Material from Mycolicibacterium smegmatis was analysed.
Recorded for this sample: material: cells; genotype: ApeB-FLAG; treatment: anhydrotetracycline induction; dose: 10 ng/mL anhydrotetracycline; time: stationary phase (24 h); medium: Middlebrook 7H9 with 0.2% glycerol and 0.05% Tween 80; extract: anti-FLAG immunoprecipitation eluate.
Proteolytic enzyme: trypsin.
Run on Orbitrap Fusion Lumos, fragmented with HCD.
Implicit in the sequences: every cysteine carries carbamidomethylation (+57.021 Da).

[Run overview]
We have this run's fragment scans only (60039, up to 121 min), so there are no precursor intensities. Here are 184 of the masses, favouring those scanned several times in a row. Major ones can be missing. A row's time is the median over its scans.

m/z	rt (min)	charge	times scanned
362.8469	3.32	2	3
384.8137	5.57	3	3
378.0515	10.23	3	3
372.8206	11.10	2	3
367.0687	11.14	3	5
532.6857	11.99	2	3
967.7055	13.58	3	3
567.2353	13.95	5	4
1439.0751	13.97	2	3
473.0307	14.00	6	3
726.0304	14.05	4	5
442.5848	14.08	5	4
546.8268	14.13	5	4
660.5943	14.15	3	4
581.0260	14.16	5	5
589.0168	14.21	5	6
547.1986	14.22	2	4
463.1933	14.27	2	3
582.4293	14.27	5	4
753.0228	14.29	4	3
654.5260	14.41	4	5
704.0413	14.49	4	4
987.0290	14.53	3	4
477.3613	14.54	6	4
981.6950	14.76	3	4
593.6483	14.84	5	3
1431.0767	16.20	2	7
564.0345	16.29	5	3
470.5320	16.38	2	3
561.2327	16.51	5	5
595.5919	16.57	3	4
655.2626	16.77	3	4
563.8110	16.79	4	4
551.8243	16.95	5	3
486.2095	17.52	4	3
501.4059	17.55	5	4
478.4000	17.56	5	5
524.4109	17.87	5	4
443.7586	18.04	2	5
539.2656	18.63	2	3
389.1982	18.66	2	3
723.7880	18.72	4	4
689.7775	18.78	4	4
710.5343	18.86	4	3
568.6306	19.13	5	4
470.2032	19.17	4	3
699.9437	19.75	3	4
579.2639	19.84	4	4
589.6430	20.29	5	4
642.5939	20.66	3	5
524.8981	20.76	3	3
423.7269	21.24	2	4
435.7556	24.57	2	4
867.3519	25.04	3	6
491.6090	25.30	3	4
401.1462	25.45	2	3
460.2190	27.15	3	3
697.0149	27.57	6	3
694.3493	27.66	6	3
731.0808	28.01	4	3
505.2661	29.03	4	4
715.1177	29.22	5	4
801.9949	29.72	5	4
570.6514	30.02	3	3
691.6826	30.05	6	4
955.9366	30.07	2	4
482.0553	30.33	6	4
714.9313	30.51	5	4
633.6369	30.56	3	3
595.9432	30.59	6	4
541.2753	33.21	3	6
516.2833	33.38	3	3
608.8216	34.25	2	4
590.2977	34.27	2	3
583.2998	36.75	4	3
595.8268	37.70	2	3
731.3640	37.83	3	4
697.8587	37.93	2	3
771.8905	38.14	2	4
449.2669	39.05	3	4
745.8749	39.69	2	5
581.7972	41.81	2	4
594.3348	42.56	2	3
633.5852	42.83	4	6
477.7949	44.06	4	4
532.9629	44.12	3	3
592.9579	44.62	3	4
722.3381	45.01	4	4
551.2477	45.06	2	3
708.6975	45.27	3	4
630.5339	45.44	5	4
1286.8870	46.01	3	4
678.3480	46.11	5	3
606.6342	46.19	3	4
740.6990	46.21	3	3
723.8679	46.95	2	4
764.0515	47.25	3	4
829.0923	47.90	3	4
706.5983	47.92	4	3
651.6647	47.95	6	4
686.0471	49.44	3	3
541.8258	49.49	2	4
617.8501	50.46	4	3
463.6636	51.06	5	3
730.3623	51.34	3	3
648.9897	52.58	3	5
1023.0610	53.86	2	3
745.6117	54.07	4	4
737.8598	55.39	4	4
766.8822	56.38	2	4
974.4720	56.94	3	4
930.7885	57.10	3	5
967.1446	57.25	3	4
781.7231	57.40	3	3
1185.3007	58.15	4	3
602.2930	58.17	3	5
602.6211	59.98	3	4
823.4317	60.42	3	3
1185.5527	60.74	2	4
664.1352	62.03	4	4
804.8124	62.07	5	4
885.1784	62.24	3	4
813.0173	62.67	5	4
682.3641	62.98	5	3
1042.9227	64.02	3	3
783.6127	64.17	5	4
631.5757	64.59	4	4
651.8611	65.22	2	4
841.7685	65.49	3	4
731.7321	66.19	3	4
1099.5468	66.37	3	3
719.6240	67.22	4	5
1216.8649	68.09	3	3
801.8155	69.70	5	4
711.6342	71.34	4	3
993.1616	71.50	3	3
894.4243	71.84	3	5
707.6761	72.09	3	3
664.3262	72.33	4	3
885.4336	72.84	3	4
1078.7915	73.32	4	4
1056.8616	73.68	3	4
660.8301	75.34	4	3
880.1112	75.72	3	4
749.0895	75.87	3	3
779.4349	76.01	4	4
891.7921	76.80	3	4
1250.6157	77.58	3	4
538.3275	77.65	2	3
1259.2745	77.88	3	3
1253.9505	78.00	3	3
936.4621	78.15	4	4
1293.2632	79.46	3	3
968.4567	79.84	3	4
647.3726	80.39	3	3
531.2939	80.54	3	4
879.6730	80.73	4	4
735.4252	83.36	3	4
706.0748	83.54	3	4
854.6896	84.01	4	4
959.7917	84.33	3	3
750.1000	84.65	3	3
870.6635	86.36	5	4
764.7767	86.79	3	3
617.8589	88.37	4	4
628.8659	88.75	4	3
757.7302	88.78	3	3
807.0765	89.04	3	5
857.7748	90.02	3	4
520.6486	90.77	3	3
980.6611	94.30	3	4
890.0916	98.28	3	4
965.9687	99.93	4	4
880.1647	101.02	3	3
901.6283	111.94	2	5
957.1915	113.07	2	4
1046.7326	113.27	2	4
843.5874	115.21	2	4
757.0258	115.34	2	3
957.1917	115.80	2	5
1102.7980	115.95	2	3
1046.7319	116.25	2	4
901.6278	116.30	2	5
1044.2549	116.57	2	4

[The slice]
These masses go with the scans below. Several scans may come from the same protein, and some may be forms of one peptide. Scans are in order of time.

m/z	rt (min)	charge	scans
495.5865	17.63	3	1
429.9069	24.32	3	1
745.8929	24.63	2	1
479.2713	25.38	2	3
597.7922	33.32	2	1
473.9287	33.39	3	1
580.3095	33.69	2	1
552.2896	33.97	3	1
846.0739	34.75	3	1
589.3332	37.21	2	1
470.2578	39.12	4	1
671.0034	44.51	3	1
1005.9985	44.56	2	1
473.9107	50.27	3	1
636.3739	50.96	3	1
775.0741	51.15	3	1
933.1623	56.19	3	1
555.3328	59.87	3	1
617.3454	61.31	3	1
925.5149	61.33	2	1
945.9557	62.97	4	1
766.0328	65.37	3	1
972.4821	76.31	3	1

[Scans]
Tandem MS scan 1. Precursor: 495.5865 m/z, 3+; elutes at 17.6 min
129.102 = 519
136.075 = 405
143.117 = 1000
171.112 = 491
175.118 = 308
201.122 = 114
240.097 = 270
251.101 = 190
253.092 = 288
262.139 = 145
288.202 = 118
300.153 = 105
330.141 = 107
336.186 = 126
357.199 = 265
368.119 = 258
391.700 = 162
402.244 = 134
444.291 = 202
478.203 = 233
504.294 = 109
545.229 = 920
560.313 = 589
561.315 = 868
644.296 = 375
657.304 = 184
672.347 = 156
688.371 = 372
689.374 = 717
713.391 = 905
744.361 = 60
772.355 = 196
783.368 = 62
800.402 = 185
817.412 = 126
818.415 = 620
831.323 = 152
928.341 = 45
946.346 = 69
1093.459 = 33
Rank 1: RTGDDVQPGDVAVR
Confidence in the match: 0.90
From: Molybdopterin molybdenumtransferase (moeA1, I7GE74)
Annotated peaks: 545.229 = b(5), 713.391 = y(7), 644.296 = b(6), 175.118 = y(1), 357.199 = y(7)++, 444.291 = y(4), 772.355 = b(7), 744.361 = a(7)
Apparently also in the isolation window: GLEQGTNLR, charge 2, m/z 494.26; its peaks: 171.112 = b(2), 288.202 = y(2), 300.153 = b(3), 402.244 = y(3), 560.313 = y(5), 688.371 = y(6), 817.412 = y(7)

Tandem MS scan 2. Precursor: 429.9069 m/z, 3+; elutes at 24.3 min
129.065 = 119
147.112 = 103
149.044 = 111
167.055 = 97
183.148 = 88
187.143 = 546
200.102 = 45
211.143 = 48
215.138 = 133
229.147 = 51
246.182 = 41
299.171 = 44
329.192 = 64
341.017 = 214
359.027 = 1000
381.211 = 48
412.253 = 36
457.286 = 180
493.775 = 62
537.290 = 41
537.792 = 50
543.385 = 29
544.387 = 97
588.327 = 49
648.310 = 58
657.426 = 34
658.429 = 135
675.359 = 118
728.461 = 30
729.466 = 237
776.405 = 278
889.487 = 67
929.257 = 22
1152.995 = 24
Rank 1: TLSPITSMPGRK
Confidence in the match: 0.99
From: Molybdopterin molybdenumtransferase (moeA1, I7GE74)
Annotated peaks: 187.143 = a(2), 776.405 = y(7), 457.286 = y(4), 215.138 = b(2), 675.359 = y(6), 147.112 = y(1), 889.487 = y(8), 493.775 = y(9)++, 229.147 = y(4)++, 537.792 = y(10)++ 13C, 588.327 = y(5), 381.211 = b(4)-H2O, 537.290 = y(10)++
Apparently also in the isolation window: GAANALLVK, charge 2, m/z 428.77; its peaks: 129.065 = b(2), 200.102 = b(3), 246.182 = y(2), 543.385 = y(5), 657.426 = y(6), 728.461 = y(7)

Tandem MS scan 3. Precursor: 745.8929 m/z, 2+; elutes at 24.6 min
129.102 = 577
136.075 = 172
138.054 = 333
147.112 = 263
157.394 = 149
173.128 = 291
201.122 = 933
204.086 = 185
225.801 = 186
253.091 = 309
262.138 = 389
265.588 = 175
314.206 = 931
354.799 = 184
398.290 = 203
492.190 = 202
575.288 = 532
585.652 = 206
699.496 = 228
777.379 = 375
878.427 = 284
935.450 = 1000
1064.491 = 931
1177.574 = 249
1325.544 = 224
Rank 1: TVLIEGTTTGGQASR
Confidence in the match: 0.99
From: Response regulator receiver modulated FAD-dependent pyridine nucleotide-disulfide oxidoreductase (MSMEI_1480, I7FGH9)
Annotated peaks: 935.450 = y(10), 201.122 = b(2), 314.206 = b(3), 1064.491 = y(11), 575.288 = y(6), 777.379 = y(8), 173.128 = a(2), 878.427 = y(9), 1177.574 = y(12)

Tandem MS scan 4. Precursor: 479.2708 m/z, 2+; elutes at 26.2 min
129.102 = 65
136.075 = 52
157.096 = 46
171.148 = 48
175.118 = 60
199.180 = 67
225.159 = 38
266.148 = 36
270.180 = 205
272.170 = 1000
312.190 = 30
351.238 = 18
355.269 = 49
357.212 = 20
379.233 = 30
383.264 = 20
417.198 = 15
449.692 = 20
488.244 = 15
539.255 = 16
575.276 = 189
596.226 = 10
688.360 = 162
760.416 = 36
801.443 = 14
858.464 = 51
Rank 1: VGIISTDPR
Confidence in the match: 0.99
From: Molybdopterin molybdenumtransferase (moeA1, I7GE74)
Annotated peaks: 272.170 = y(2), 270.180 = b(3), 575.276 = y(5), 688.360 = y(6), 129.102 = a(2), 175.118 = y(1), 858.464 = y(8), 355.269 = a(4), 157.096 = b(2), 383.264 = b(4), 488.244 = y(4), 417.198 = internal-ISTD, 801.443 = y(7)

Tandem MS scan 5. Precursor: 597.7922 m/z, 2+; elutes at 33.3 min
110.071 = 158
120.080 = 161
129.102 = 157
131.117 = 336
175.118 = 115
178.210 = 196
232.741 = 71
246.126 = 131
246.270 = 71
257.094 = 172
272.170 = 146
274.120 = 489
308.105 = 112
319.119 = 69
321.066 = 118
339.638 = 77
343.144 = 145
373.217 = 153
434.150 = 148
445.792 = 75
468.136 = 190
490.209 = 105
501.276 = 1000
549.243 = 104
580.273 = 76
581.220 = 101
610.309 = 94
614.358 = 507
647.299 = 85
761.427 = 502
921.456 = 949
Rank 1: LCCFIGATPR
Confidence in the match: 0.99
From: Response regulator receiver modulated FAD-dependent pyridine nucleotide-disulfide oxidoreductase (MSMEI_1480, I7FGH9)
Annotated peaks: 501.276 = y(5), 921.456 = y(8), 614.358 = y(6), 761.427 = y(7), 274.120 = b(2), 468.136 = internal-CCF, 120.080 = imm. F, 373.217 = y(3), 434.150 = b(3), 272.170 = y(2), 246.126 = a(2), 321.066 = internal-CC, 175.118 = y(1), 308.105 = internal-CF, 581.220 = b(4)

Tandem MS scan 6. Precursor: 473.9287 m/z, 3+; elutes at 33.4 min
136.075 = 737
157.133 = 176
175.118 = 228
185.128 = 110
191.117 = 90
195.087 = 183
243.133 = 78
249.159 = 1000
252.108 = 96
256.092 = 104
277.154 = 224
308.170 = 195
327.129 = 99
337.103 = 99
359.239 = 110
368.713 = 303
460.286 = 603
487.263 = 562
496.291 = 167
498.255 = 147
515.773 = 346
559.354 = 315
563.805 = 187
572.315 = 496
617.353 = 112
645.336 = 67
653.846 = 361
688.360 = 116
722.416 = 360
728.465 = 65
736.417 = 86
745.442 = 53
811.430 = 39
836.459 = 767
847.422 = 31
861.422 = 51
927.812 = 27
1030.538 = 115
Rank 1: no peptide assigned

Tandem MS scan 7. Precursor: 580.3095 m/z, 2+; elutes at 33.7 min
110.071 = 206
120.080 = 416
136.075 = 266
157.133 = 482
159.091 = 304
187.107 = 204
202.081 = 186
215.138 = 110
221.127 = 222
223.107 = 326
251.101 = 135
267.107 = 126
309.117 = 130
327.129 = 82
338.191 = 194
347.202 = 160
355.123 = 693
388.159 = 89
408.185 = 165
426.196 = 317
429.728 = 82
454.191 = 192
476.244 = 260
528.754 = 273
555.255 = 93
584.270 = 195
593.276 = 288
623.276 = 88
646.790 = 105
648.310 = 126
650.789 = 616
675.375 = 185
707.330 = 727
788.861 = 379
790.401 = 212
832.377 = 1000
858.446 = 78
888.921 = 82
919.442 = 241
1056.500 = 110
Against scan 2, this peptide measures about 128.09 Da lighter. Recurring here: scan 2's b(2). Shifted by that mass, divided by the ion's charge: that scan's y(7) to 648.310 (y(6) here), y(9)++ to 429.728 (y(8)++ here).
Rank 1: TLSPITSMPGR
Confidence in the match: 0.90
From: Molybdopterin molybdenumtransferase (moeA1, I7GE74)
Annotated peaks: 648.310 = y(6), 215.138 = b(2), 429.728 = y(8)++, 858.446 = y(8)

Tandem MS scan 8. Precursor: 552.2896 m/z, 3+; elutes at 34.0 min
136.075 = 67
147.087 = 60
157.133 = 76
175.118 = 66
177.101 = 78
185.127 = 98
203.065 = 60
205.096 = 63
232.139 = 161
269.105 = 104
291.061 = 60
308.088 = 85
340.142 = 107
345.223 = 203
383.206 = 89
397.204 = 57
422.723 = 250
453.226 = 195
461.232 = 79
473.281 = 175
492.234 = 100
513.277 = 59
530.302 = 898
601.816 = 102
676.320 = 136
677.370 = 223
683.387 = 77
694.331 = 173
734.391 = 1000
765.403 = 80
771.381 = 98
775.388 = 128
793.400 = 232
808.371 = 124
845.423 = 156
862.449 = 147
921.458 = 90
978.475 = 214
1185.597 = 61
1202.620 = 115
Rank 1: IAMHPGSVQGFGQLGR
Confidence in the match: 0.99
From: Molybdopterin molybdenumtransferase (moeA1, I7GE74)
Annotated peaks: 734.391 = y(7), 530.302 = y(5), 793.400 = b(8), 677.370 = y(6), 978.475 = b(10), 345.223 = y(3), 453.226 = b(4), 473.281 = y(4), 694.331 = b(7), 232.139 = y(2), 845.423 = y(8)-NH3, 862.449 = y(8), 676.320 = b(7)-H2O, 775.388 = b(8)-H2O, 1202.620 = y(12), 340.142 = internal-AMH, 269.105 = internal-MH, 601.816 = y(12)++, 185.127 = b(2), 771.381 = y(15)++, 921.458 = b(9), 765.403 = a(8), 461.232 = b(9)++, 177.101 = internal-GF-CO, 157.133 = a(2), 175.118 = y(1), 205.096 = internal-GF, 1185.597 = y(12)-NH3, 513.277 = y(5)-NH3, 397.204 = b(8)++

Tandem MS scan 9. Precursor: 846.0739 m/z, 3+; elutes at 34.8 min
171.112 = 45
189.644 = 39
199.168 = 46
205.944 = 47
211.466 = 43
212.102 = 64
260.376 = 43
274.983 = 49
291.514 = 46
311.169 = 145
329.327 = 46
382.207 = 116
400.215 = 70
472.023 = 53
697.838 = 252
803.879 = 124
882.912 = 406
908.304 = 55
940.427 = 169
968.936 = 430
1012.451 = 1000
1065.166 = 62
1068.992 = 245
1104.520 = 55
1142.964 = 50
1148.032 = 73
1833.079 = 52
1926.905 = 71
Rank 1: AVASAISGDASPDVFNAASDRSNSAR
Confidence in the match: 0.90
From: Uncharacterized protein (MSMEI_4222, I7FPN5)
Annotated peaks: 1012.451 = y(20)++, 968.936 = y(19)++, 882.912 = y(17)++, 697.838 = y(13)++, 1068.992 = y(21)++, 940.427 = y(18)++, 311.169 = b(4)-H2O, 803.879 = y(15)++, 382.207 = b(5)-H2O, 1148.032 = y(23)++, 400.215 = b(5), 1104.520 = y(22)++, 171.112 = b(2)

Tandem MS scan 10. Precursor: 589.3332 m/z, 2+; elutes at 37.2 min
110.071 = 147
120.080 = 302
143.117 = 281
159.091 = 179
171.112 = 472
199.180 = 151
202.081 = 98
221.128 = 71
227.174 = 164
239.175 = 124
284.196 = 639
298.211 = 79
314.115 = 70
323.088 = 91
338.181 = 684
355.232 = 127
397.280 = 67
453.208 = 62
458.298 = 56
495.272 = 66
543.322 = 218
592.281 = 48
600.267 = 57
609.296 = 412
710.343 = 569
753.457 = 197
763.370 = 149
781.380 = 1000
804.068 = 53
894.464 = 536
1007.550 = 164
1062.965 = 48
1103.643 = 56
Rank 1: AVILATGVDYR
Confidence in the match: 0.99
From: Response regulator receiver modulated FAD-dependent pyridine nucleotide-disulfide oxidoreductase (MSMEI_1480, I7FGH9)
Annotated peaks: 781.380 = y(7), 338.181 = y(2), 284.196 = b(3), 710.343 = y(6), 894.464 = y(8), 171.112 = b(2), 609.296 = y(5), 143.117 = a(2), 227.174 = internal-IL, 1007.550 = y(9), 199.180 = internal-IL-CO, 763.370 = y(7)-H2O, 298.211 = internal-ILA, 397.280 = b(4), 495.272 = y(9)-H2O++, 453.208 = y(3)

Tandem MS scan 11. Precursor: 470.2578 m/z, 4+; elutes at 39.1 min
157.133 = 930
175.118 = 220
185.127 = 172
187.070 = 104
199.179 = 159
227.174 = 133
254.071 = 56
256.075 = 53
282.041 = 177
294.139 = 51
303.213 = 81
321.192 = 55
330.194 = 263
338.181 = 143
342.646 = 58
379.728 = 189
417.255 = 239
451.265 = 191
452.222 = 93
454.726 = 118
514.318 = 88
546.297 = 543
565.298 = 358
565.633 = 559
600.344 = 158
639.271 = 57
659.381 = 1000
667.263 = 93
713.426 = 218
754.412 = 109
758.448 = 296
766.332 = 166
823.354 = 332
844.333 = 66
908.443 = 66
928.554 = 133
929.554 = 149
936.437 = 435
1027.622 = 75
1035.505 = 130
Rank 1: AIGEDDHLVGLVLENKR
Confidence in the match: 0.99
From: Response regulator receiver modulated FAD-dependent pyridine nucleotide-disulfide oxidoreductase (MSMEI_1480, I7FGH9)
Annotated peaks: 659.381 = y(5), 157.133 = a(2), 565.633 = y(15)+++ 13C, 546.297 = y(4), 565.298 = y(15)+++, 758.448 = y(6), 330.194 = y(5)++, 417.255 = y(3), 175.118 = y(1), 379.728 = y(6)++, 185.127 = b(2), 929.554 = y(8) 13C, 928.554 = y(8), 754.412 = y(13)++, 187.070 = internal-GE, 514.318 = y(9)++, 303.213 = y(2), 1027.622 = y(9), 321.192 = y(5)-H2O++

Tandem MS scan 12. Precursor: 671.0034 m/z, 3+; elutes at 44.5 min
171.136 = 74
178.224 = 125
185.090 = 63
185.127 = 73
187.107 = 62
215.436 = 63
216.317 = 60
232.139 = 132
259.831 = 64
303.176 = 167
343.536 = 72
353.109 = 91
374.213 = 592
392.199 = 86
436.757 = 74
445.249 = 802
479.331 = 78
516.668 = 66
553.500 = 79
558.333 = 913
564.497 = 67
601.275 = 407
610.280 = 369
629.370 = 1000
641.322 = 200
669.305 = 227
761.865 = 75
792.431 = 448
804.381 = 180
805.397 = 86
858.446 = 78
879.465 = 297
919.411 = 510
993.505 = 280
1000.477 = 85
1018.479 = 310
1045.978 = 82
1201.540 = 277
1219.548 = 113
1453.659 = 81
Rank 1: TPGTGQVYDVNSYALAAAGR
Confidence in the match: 0.99
From: Molybdopterin molybdenumtransferase (moeA1, I7GE74)
Annotated peaks: 629.370 = y(7), 558.333 = y(6), 445.249 = y(5), 374.213 = y(4), 919.411 = b(9), 792.431 = y(8), 1018.479 = b(10), 879.465 = y(9), 993.505 = y(10), 1201.540 = b(12)-H2O, 641.322 = b(7), 804.381 = b(8), 303.176 = y(3), 232.139 = y(2), 1219.548 = b(12), 1000.477 = b(10)-H2O, 1453.659 = b(14), 185.127 = internal-AL

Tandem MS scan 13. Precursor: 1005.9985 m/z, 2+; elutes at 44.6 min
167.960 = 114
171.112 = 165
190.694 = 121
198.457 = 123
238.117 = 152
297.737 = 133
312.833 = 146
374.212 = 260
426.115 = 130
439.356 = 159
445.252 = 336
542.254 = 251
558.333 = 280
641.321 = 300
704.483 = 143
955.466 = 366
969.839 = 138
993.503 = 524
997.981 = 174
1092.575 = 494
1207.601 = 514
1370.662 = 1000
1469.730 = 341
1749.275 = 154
The same neutral mass as scan 12, in a different charge state and at about the same time. The peaks in common include that scan's b(7), y(4), y(5), y(6) and y(10).
Rank 1: TPGTGQVYDVNSYALAAAGR
Confidence in the match: 0.90
From: Molybdopterin molybdenumtransferase (moeA1, I7GE74)
Annotated peaks: 1370.662 = y(13), 993.503 = y(10), 1207.601 = y(12), 1092.575 = y(11), 955.466 = y(19)++, 1469.730 = y(14), 445.252 = y(5), 641.321 = b(7), 558.333 = y(6), 374.212 = y(4), 542.254 = b(6), 171.112 = a(2), 238.117 = b(3)-H2O

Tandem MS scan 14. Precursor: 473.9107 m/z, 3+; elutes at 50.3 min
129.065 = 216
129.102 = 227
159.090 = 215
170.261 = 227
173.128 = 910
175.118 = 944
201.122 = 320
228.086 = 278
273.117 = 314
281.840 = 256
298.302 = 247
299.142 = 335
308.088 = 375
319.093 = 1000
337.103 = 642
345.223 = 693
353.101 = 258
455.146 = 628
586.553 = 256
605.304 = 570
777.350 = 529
Rank 1: TVLSELGDMEVAR
Confidence in the match: 0.90
From: Molybdopterin molybdenumtransferase (moeA1, I7GE74)
Annotated peaks: 175.118 = y(1), 173.128 = a(2), 345.223 = y(3), 605.304 = y(5), 777.350 = y(7), 201.122 = b(2)

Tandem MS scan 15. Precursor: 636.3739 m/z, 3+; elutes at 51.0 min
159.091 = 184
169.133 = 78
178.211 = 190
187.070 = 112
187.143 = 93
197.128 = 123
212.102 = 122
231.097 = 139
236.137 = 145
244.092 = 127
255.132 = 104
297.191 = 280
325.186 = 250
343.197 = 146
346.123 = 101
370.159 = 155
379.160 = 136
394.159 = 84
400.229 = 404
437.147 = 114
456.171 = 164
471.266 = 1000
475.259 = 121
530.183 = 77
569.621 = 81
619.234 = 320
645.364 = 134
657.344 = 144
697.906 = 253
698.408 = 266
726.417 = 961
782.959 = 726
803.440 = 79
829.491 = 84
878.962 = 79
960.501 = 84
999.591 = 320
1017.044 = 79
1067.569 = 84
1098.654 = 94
Rank 1: AGTIIGPAQVGLLAAVGRDK
Confidence in the match: 0.90
From: Molybdopterin molybdenumtransferase (moeA1, I7GE74)
Annotated peaks: 726.417 = y(15)++, 782.959 = y(16)++, 400.229 = y(3)-H2O, 999.591 = y(10), 698.408 = y(14)++ 13C, 697.906 = y(14)++, 325.186 = b(4)-H2O, 343.197 = b(4), 645.364 = y(6), 212.102 = b(3)-H2O, 475.259 = y(4), 1098.654 = y(11), 829.491 = y(8)

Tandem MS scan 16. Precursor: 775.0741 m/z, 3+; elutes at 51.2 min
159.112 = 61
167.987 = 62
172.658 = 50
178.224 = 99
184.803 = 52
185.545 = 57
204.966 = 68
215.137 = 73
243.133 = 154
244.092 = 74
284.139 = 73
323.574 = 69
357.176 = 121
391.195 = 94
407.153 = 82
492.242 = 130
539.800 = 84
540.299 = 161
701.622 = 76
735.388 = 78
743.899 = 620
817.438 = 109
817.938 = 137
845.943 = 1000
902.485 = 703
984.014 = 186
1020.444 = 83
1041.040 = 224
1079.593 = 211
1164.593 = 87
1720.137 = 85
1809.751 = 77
Rank 1: IENYLGFPTGISGAELATSARR
Confidence in the match: 0.90
From: Response regulator receiver modulated FAD-dependent pyridine nucleotide-disulfide oxidoreductase (MSMEI_1480, I7FGH9)
Annotated peaks: 845.943 = y(17)++, 902.485 = y(18)++, 743.899 = y(15)++, 1041.040 = y(20)++, 984.014 = y(19)++, 243.133 = b(2), 817.938 = y(16)++ 13C, 357.176 = b(3), 817.438 = y(16)++, 391.195 = internal-NYL, 407.153 = internal-ENY, 735.388 = y(15)-NH3++, 244.092 = internal-EN, 215.137 = a(2)

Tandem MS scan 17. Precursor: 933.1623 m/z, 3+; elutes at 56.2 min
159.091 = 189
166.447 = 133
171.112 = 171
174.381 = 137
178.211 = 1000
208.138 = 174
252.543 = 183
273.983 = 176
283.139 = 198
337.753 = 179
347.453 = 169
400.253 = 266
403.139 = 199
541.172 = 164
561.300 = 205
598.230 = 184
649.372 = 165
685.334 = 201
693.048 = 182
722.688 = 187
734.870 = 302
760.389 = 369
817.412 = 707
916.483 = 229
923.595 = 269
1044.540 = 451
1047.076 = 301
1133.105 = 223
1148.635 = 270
Rank 1: ETVEGQVNRNEIVVIAGAVGGAAAESVR selected as M+2
Confidence in the match: 0.90
From: Molybdopterin molybdenumtransferase (moeA1, I7GE74)
Annotated peaks: 817.412 = y(9), 1044.540 = y(12), 760.389 = y(8), 734.870 = b(13)++, 916.483 = y(10), 561.300 = y(5), 685.334 = b(12)++

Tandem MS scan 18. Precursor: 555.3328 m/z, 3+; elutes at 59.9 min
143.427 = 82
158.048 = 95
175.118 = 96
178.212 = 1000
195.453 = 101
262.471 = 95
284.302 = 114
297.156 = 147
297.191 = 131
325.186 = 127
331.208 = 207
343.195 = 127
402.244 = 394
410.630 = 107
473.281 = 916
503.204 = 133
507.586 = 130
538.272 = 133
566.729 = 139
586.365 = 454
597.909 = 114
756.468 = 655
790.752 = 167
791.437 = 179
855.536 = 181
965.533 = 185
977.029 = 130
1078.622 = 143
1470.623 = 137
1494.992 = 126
Against scan 15, the neutral mass is about 243.12 Da lighter. The peaks in common include that scan's b(4). Moved by the same mass: scan 15's y(6) to 402.244 (y(4) here), y(8) to 586.365 (y(6) here), y(10) to 756.468 (y(8) here), y(11) to 855.536 (y(9) here).
Rank 1: AGTIIGPAQVGLLAAVGR
Confidence in the match: 0.99
From: Molybdopterin molybdenumtransferase (moeA1, I7GE74)
Annotated peaks: 473.281 = y(5), 756.468 = y(8), 586.365 = y(6), 402.244 = y(4), 331.208 = y(3), 965.533 = b(11), 855.536 = y(9), 791.437 = b(9)-H2O, 297.156 = internal-PAQ, 1078.622 = b(12), 325.186 = b(4)-H2O, 343.195 = b(4), 175.118 = y(1)

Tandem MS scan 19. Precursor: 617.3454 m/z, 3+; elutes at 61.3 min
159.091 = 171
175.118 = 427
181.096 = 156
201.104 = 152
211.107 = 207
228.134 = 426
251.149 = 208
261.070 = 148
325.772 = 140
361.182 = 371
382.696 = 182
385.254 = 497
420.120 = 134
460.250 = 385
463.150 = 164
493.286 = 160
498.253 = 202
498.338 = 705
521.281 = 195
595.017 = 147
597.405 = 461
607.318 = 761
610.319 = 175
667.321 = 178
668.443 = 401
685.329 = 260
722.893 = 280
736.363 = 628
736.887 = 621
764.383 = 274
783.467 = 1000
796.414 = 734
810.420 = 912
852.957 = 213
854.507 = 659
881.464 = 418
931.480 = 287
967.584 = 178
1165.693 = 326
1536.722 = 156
Rank 1: VQTGAPMPTLADAVLPLR
Confidence in the match: 0.99
From: Molybdopterin molybdenumtransferase (moeA1, I7GE74)
Annotated peaks: 783.467 = y(7), 498.338 = y(4), 854.507 = y(8), 385.254 = y(3), 597.405 = y(5), 175.118 = y(1), 228.134 = b(2), 668.443 = y(6), 1165.693 = y(11), 685.329 = b(7), 211.107 = b(2)-NH3, 498.253 = internal-PTLAD, 667.321 = b(7)-H2O, 967.584 = y(9)
Apparently also in the isolation window: HLNGVWGLGERPGVFIEFVADR, charge 4, m/z 617.83; its peaks: 251.149 = b(2), 361.182 = y(3), 460.250 = y(4), 521.281 = b(5), 607.318 = y(5), 736.363 = y(6), 764.383 = b(7)

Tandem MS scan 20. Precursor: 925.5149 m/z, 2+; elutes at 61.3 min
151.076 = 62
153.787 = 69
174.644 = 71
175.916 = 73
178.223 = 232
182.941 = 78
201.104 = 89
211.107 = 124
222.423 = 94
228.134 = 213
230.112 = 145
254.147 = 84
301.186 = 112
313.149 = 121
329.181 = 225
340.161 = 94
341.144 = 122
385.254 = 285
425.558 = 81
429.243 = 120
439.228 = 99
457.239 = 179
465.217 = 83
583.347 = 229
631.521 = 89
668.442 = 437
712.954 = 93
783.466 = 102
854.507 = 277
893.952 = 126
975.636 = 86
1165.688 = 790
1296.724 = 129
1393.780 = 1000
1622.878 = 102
Same neutral mass as scan 19, at another charge and at about the same time. Recurring here: scan 19's b(2), y(3), y(6), y(7), y(8) and y(11).
Rank 1: VQTGAPMPTLADAVLPLR
Confidence in the match: 0.99
From: Molybdopterin molybdenumtransferase (moeA1, I7GE74)
Annotated peaks: 1393.780 = y(13), 1165.688 = y(11), 668.442 = y(6), 385.254 = y(3), 854.507 = y(8), 583.347 = y(11)++, 329.181 = b(3), 228.134 = b(2), 457.239 = b(5), 230.112 = internal-QT, 1296.724 = y(12), 211.107 = b(2)-NH3, 429.243 = a(5), 301.186 = a(3), 783.466 = y(7), 1622.878 = y(16), 439.228 = b(5)-H2O

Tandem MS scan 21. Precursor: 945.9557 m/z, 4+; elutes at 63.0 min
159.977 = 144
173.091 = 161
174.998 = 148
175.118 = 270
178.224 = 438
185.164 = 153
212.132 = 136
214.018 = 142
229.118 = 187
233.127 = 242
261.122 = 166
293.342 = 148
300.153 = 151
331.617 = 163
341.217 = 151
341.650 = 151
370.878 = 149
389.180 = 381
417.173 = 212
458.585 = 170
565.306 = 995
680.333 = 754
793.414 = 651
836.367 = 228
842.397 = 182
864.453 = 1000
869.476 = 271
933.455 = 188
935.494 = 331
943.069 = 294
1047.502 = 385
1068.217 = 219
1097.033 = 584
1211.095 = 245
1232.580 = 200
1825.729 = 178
Rank 1: VAIAESQGLMCAEEVVTERPMPGFDQAAIDGYAVR
Confidence in the match: 0.90
From: Molybdopterin molybdenumtransferase (moeA1, I7GE74)
Annotated peaks: 864.453 = y(8), 565.306 = y(5), 680.333 = y(6), 793.414 = y(7), 1097.033 = y(20)++, 1047.502 = y(19)++, 935.494 = y(9), 869.476 = b(9), 175.118 = y(1), 1211.095 = y(22)++, 417.173 = internal-PGFD, 229.118 = internal-EV, 300.153 = internal-AID

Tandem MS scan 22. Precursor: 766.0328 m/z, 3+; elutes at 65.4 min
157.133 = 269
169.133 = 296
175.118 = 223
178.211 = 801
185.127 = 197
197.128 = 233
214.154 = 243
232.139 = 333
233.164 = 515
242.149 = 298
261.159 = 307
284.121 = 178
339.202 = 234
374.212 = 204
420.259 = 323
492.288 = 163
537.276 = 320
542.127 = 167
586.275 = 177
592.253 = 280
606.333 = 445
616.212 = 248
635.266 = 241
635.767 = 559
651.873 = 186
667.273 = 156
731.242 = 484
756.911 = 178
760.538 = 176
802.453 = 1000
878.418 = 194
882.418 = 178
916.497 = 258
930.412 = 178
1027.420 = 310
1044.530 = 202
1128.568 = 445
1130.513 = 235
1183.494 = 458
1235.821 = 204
Rank 1: QLPVPGCWDDPDNPVNFIGR
Confidence in the match: 0.90
From: Response regulator receiver modulated FAD-dependent pyridine nucleotide-disulfide oxidoreductase (MSMEI_1480, I7FGH9)
Annotated peaks: 802.453 = y(7), 731.242 = internal-PGCWDD, 606.333 = y(5), 1128.568 = y(10), 232.139 = y(2), 420.259 = b(4)-H2O, 242.149 = b(2), 916.497 = y(8), 616.212 = internal-PGCWD, 214.154 = a(2), 339.202 = b(3), 175.118 = y(1), 492.288 = y(4)

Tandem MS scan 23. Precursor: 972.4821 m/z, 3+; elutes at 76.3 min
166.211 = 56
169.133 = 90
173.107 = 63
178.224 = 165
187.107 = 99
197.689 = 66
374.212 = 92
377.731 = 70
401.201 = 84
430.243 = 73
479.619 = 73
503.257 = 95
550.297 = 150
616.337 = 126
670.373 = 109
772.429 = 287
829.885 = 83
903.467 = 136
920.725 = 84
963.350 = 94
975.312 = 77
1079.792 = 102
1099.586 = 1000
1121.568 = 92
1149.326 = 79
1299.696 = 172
Rank 1: SVDVLGVGSDSEDGGEISLPVMGVIEAGAR
Confidence in the match: 0.90
From: Molybdopterin molybdenumtransferase (moeA1, I7GE74)
Annotated peaks: 1099.586 = y(11), 772.429 = y(8), 1299.696 = y(13), 550.297 = y(11)++, 903.467 = y(9), 616.337 = y(6), 670.373 = b(7), 187.107 = b(2), 503.257 = y(5), 374.212 = y(4), 401.201 = b(4)

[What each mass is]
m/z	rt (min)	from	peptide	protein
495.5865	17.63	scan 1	RTGDDVQPGDVAVR	moeA1
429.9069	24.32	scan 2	TLSPITSMPGRK	moeA1
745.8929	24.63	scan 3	TVLIEGTTTGGQASR	Response regulator receiver modulated FAD-dependent pyridine nucleotide-disulfide oxidoreductase (I7FGH9)
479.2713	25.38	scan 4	VGIISTDPR	moeA1
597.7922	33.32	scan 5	LCCFIGATPR	Response regulator receiver modulated FAD-dependent pyridine nucleotide-disulfide oxidoreductase (I7FGH9)
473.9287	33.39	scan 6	unlabelled	-
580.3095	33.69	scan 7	TLSPITSMPGR	moeA1
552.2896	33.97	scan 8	IAMHPGSVQGFGQLGR	moeA1
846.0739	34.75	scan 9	AVASAISGDASPDVFNAASDRSNSAR	Uncharacterized protein (I7FPN5)
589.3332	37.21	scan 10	AVILATGVDYR	Response regulator receiver modulated FAD-dependent pyridine nucleotide-disulfide oxidoreductase (I7FGH9)
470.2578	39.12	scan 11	AIGEDDHLVGLVLENKR	Response regulator receiver modulated FAD-dependent pyridine nucleotide-disulfide oxidoreductase (I7FGH9)
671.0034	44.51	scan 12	TPGTGQVYDVNSYALAAAGR	moeA1
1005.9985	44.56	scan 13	TPGTGQVYDVNSYALAAAGR	moeA1
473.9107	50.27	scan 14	TVLSELGDMEVAR	moeA1
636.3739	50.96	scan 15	AGTIIGPAQVGLLAAVGRDK	moeA1
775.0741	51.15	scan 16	IENYLGFPTGISGAELATSARR	Response regulator receiver modulated FAD-dependent pyridine nucleotide-disulfide oxidoreductase (I7FGH9)
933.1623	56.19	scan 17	ETVEGQVNRNEIVVIAGAVGGAAAESVR selected as M+2	moeA1
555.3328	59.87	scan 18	AGTIIGPAQVGLLAAVGR	moeA1
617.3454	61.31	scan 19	VQTGAPMPTLADAVLPLR	moeA1
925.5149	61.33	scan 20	VQTGAPMPTLADAVLPLR	moeA1
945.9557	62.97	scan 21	VAIAESQGLMCAEEVVTERPMPGFDQAAIDGYAVR	moeA1
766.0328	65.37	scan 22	QLPVPGCWDDPDNPVNFIGR	Response regulator receiver modulated FAD-dependent pyridine nucleotide-disulfide oxidoreductase (I7FGH9)
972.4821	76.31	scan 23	SVDVLGVGSDSEDGGEISLPVMGVIEAGAR	moeA1

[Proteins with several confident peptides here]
- Scans 1, 2, 4, 7, 8, 12, 13, 14, 15, 17, 18, 19, 20, 21 and 23: 13 peptides of Molybdopterin molybdenumtransferase (moeA1, I7GE74). These scans cover residues 23-87, 100-117, 140-173, 197-216, 225-233, 237-293 and 338-349 of its 415 residues.
- Scans 3, 5, 10, 11, 16 and 22: 6 peptides of Response regulator receiver modulated FAD-dependent pyridine nucleotide-disulfide oxidoreductase (MSMEI_1480, I7FGH9). These scans cover residues 259-273, 277-298, 337-367, 447-463 and 475-484 of its 563 residues.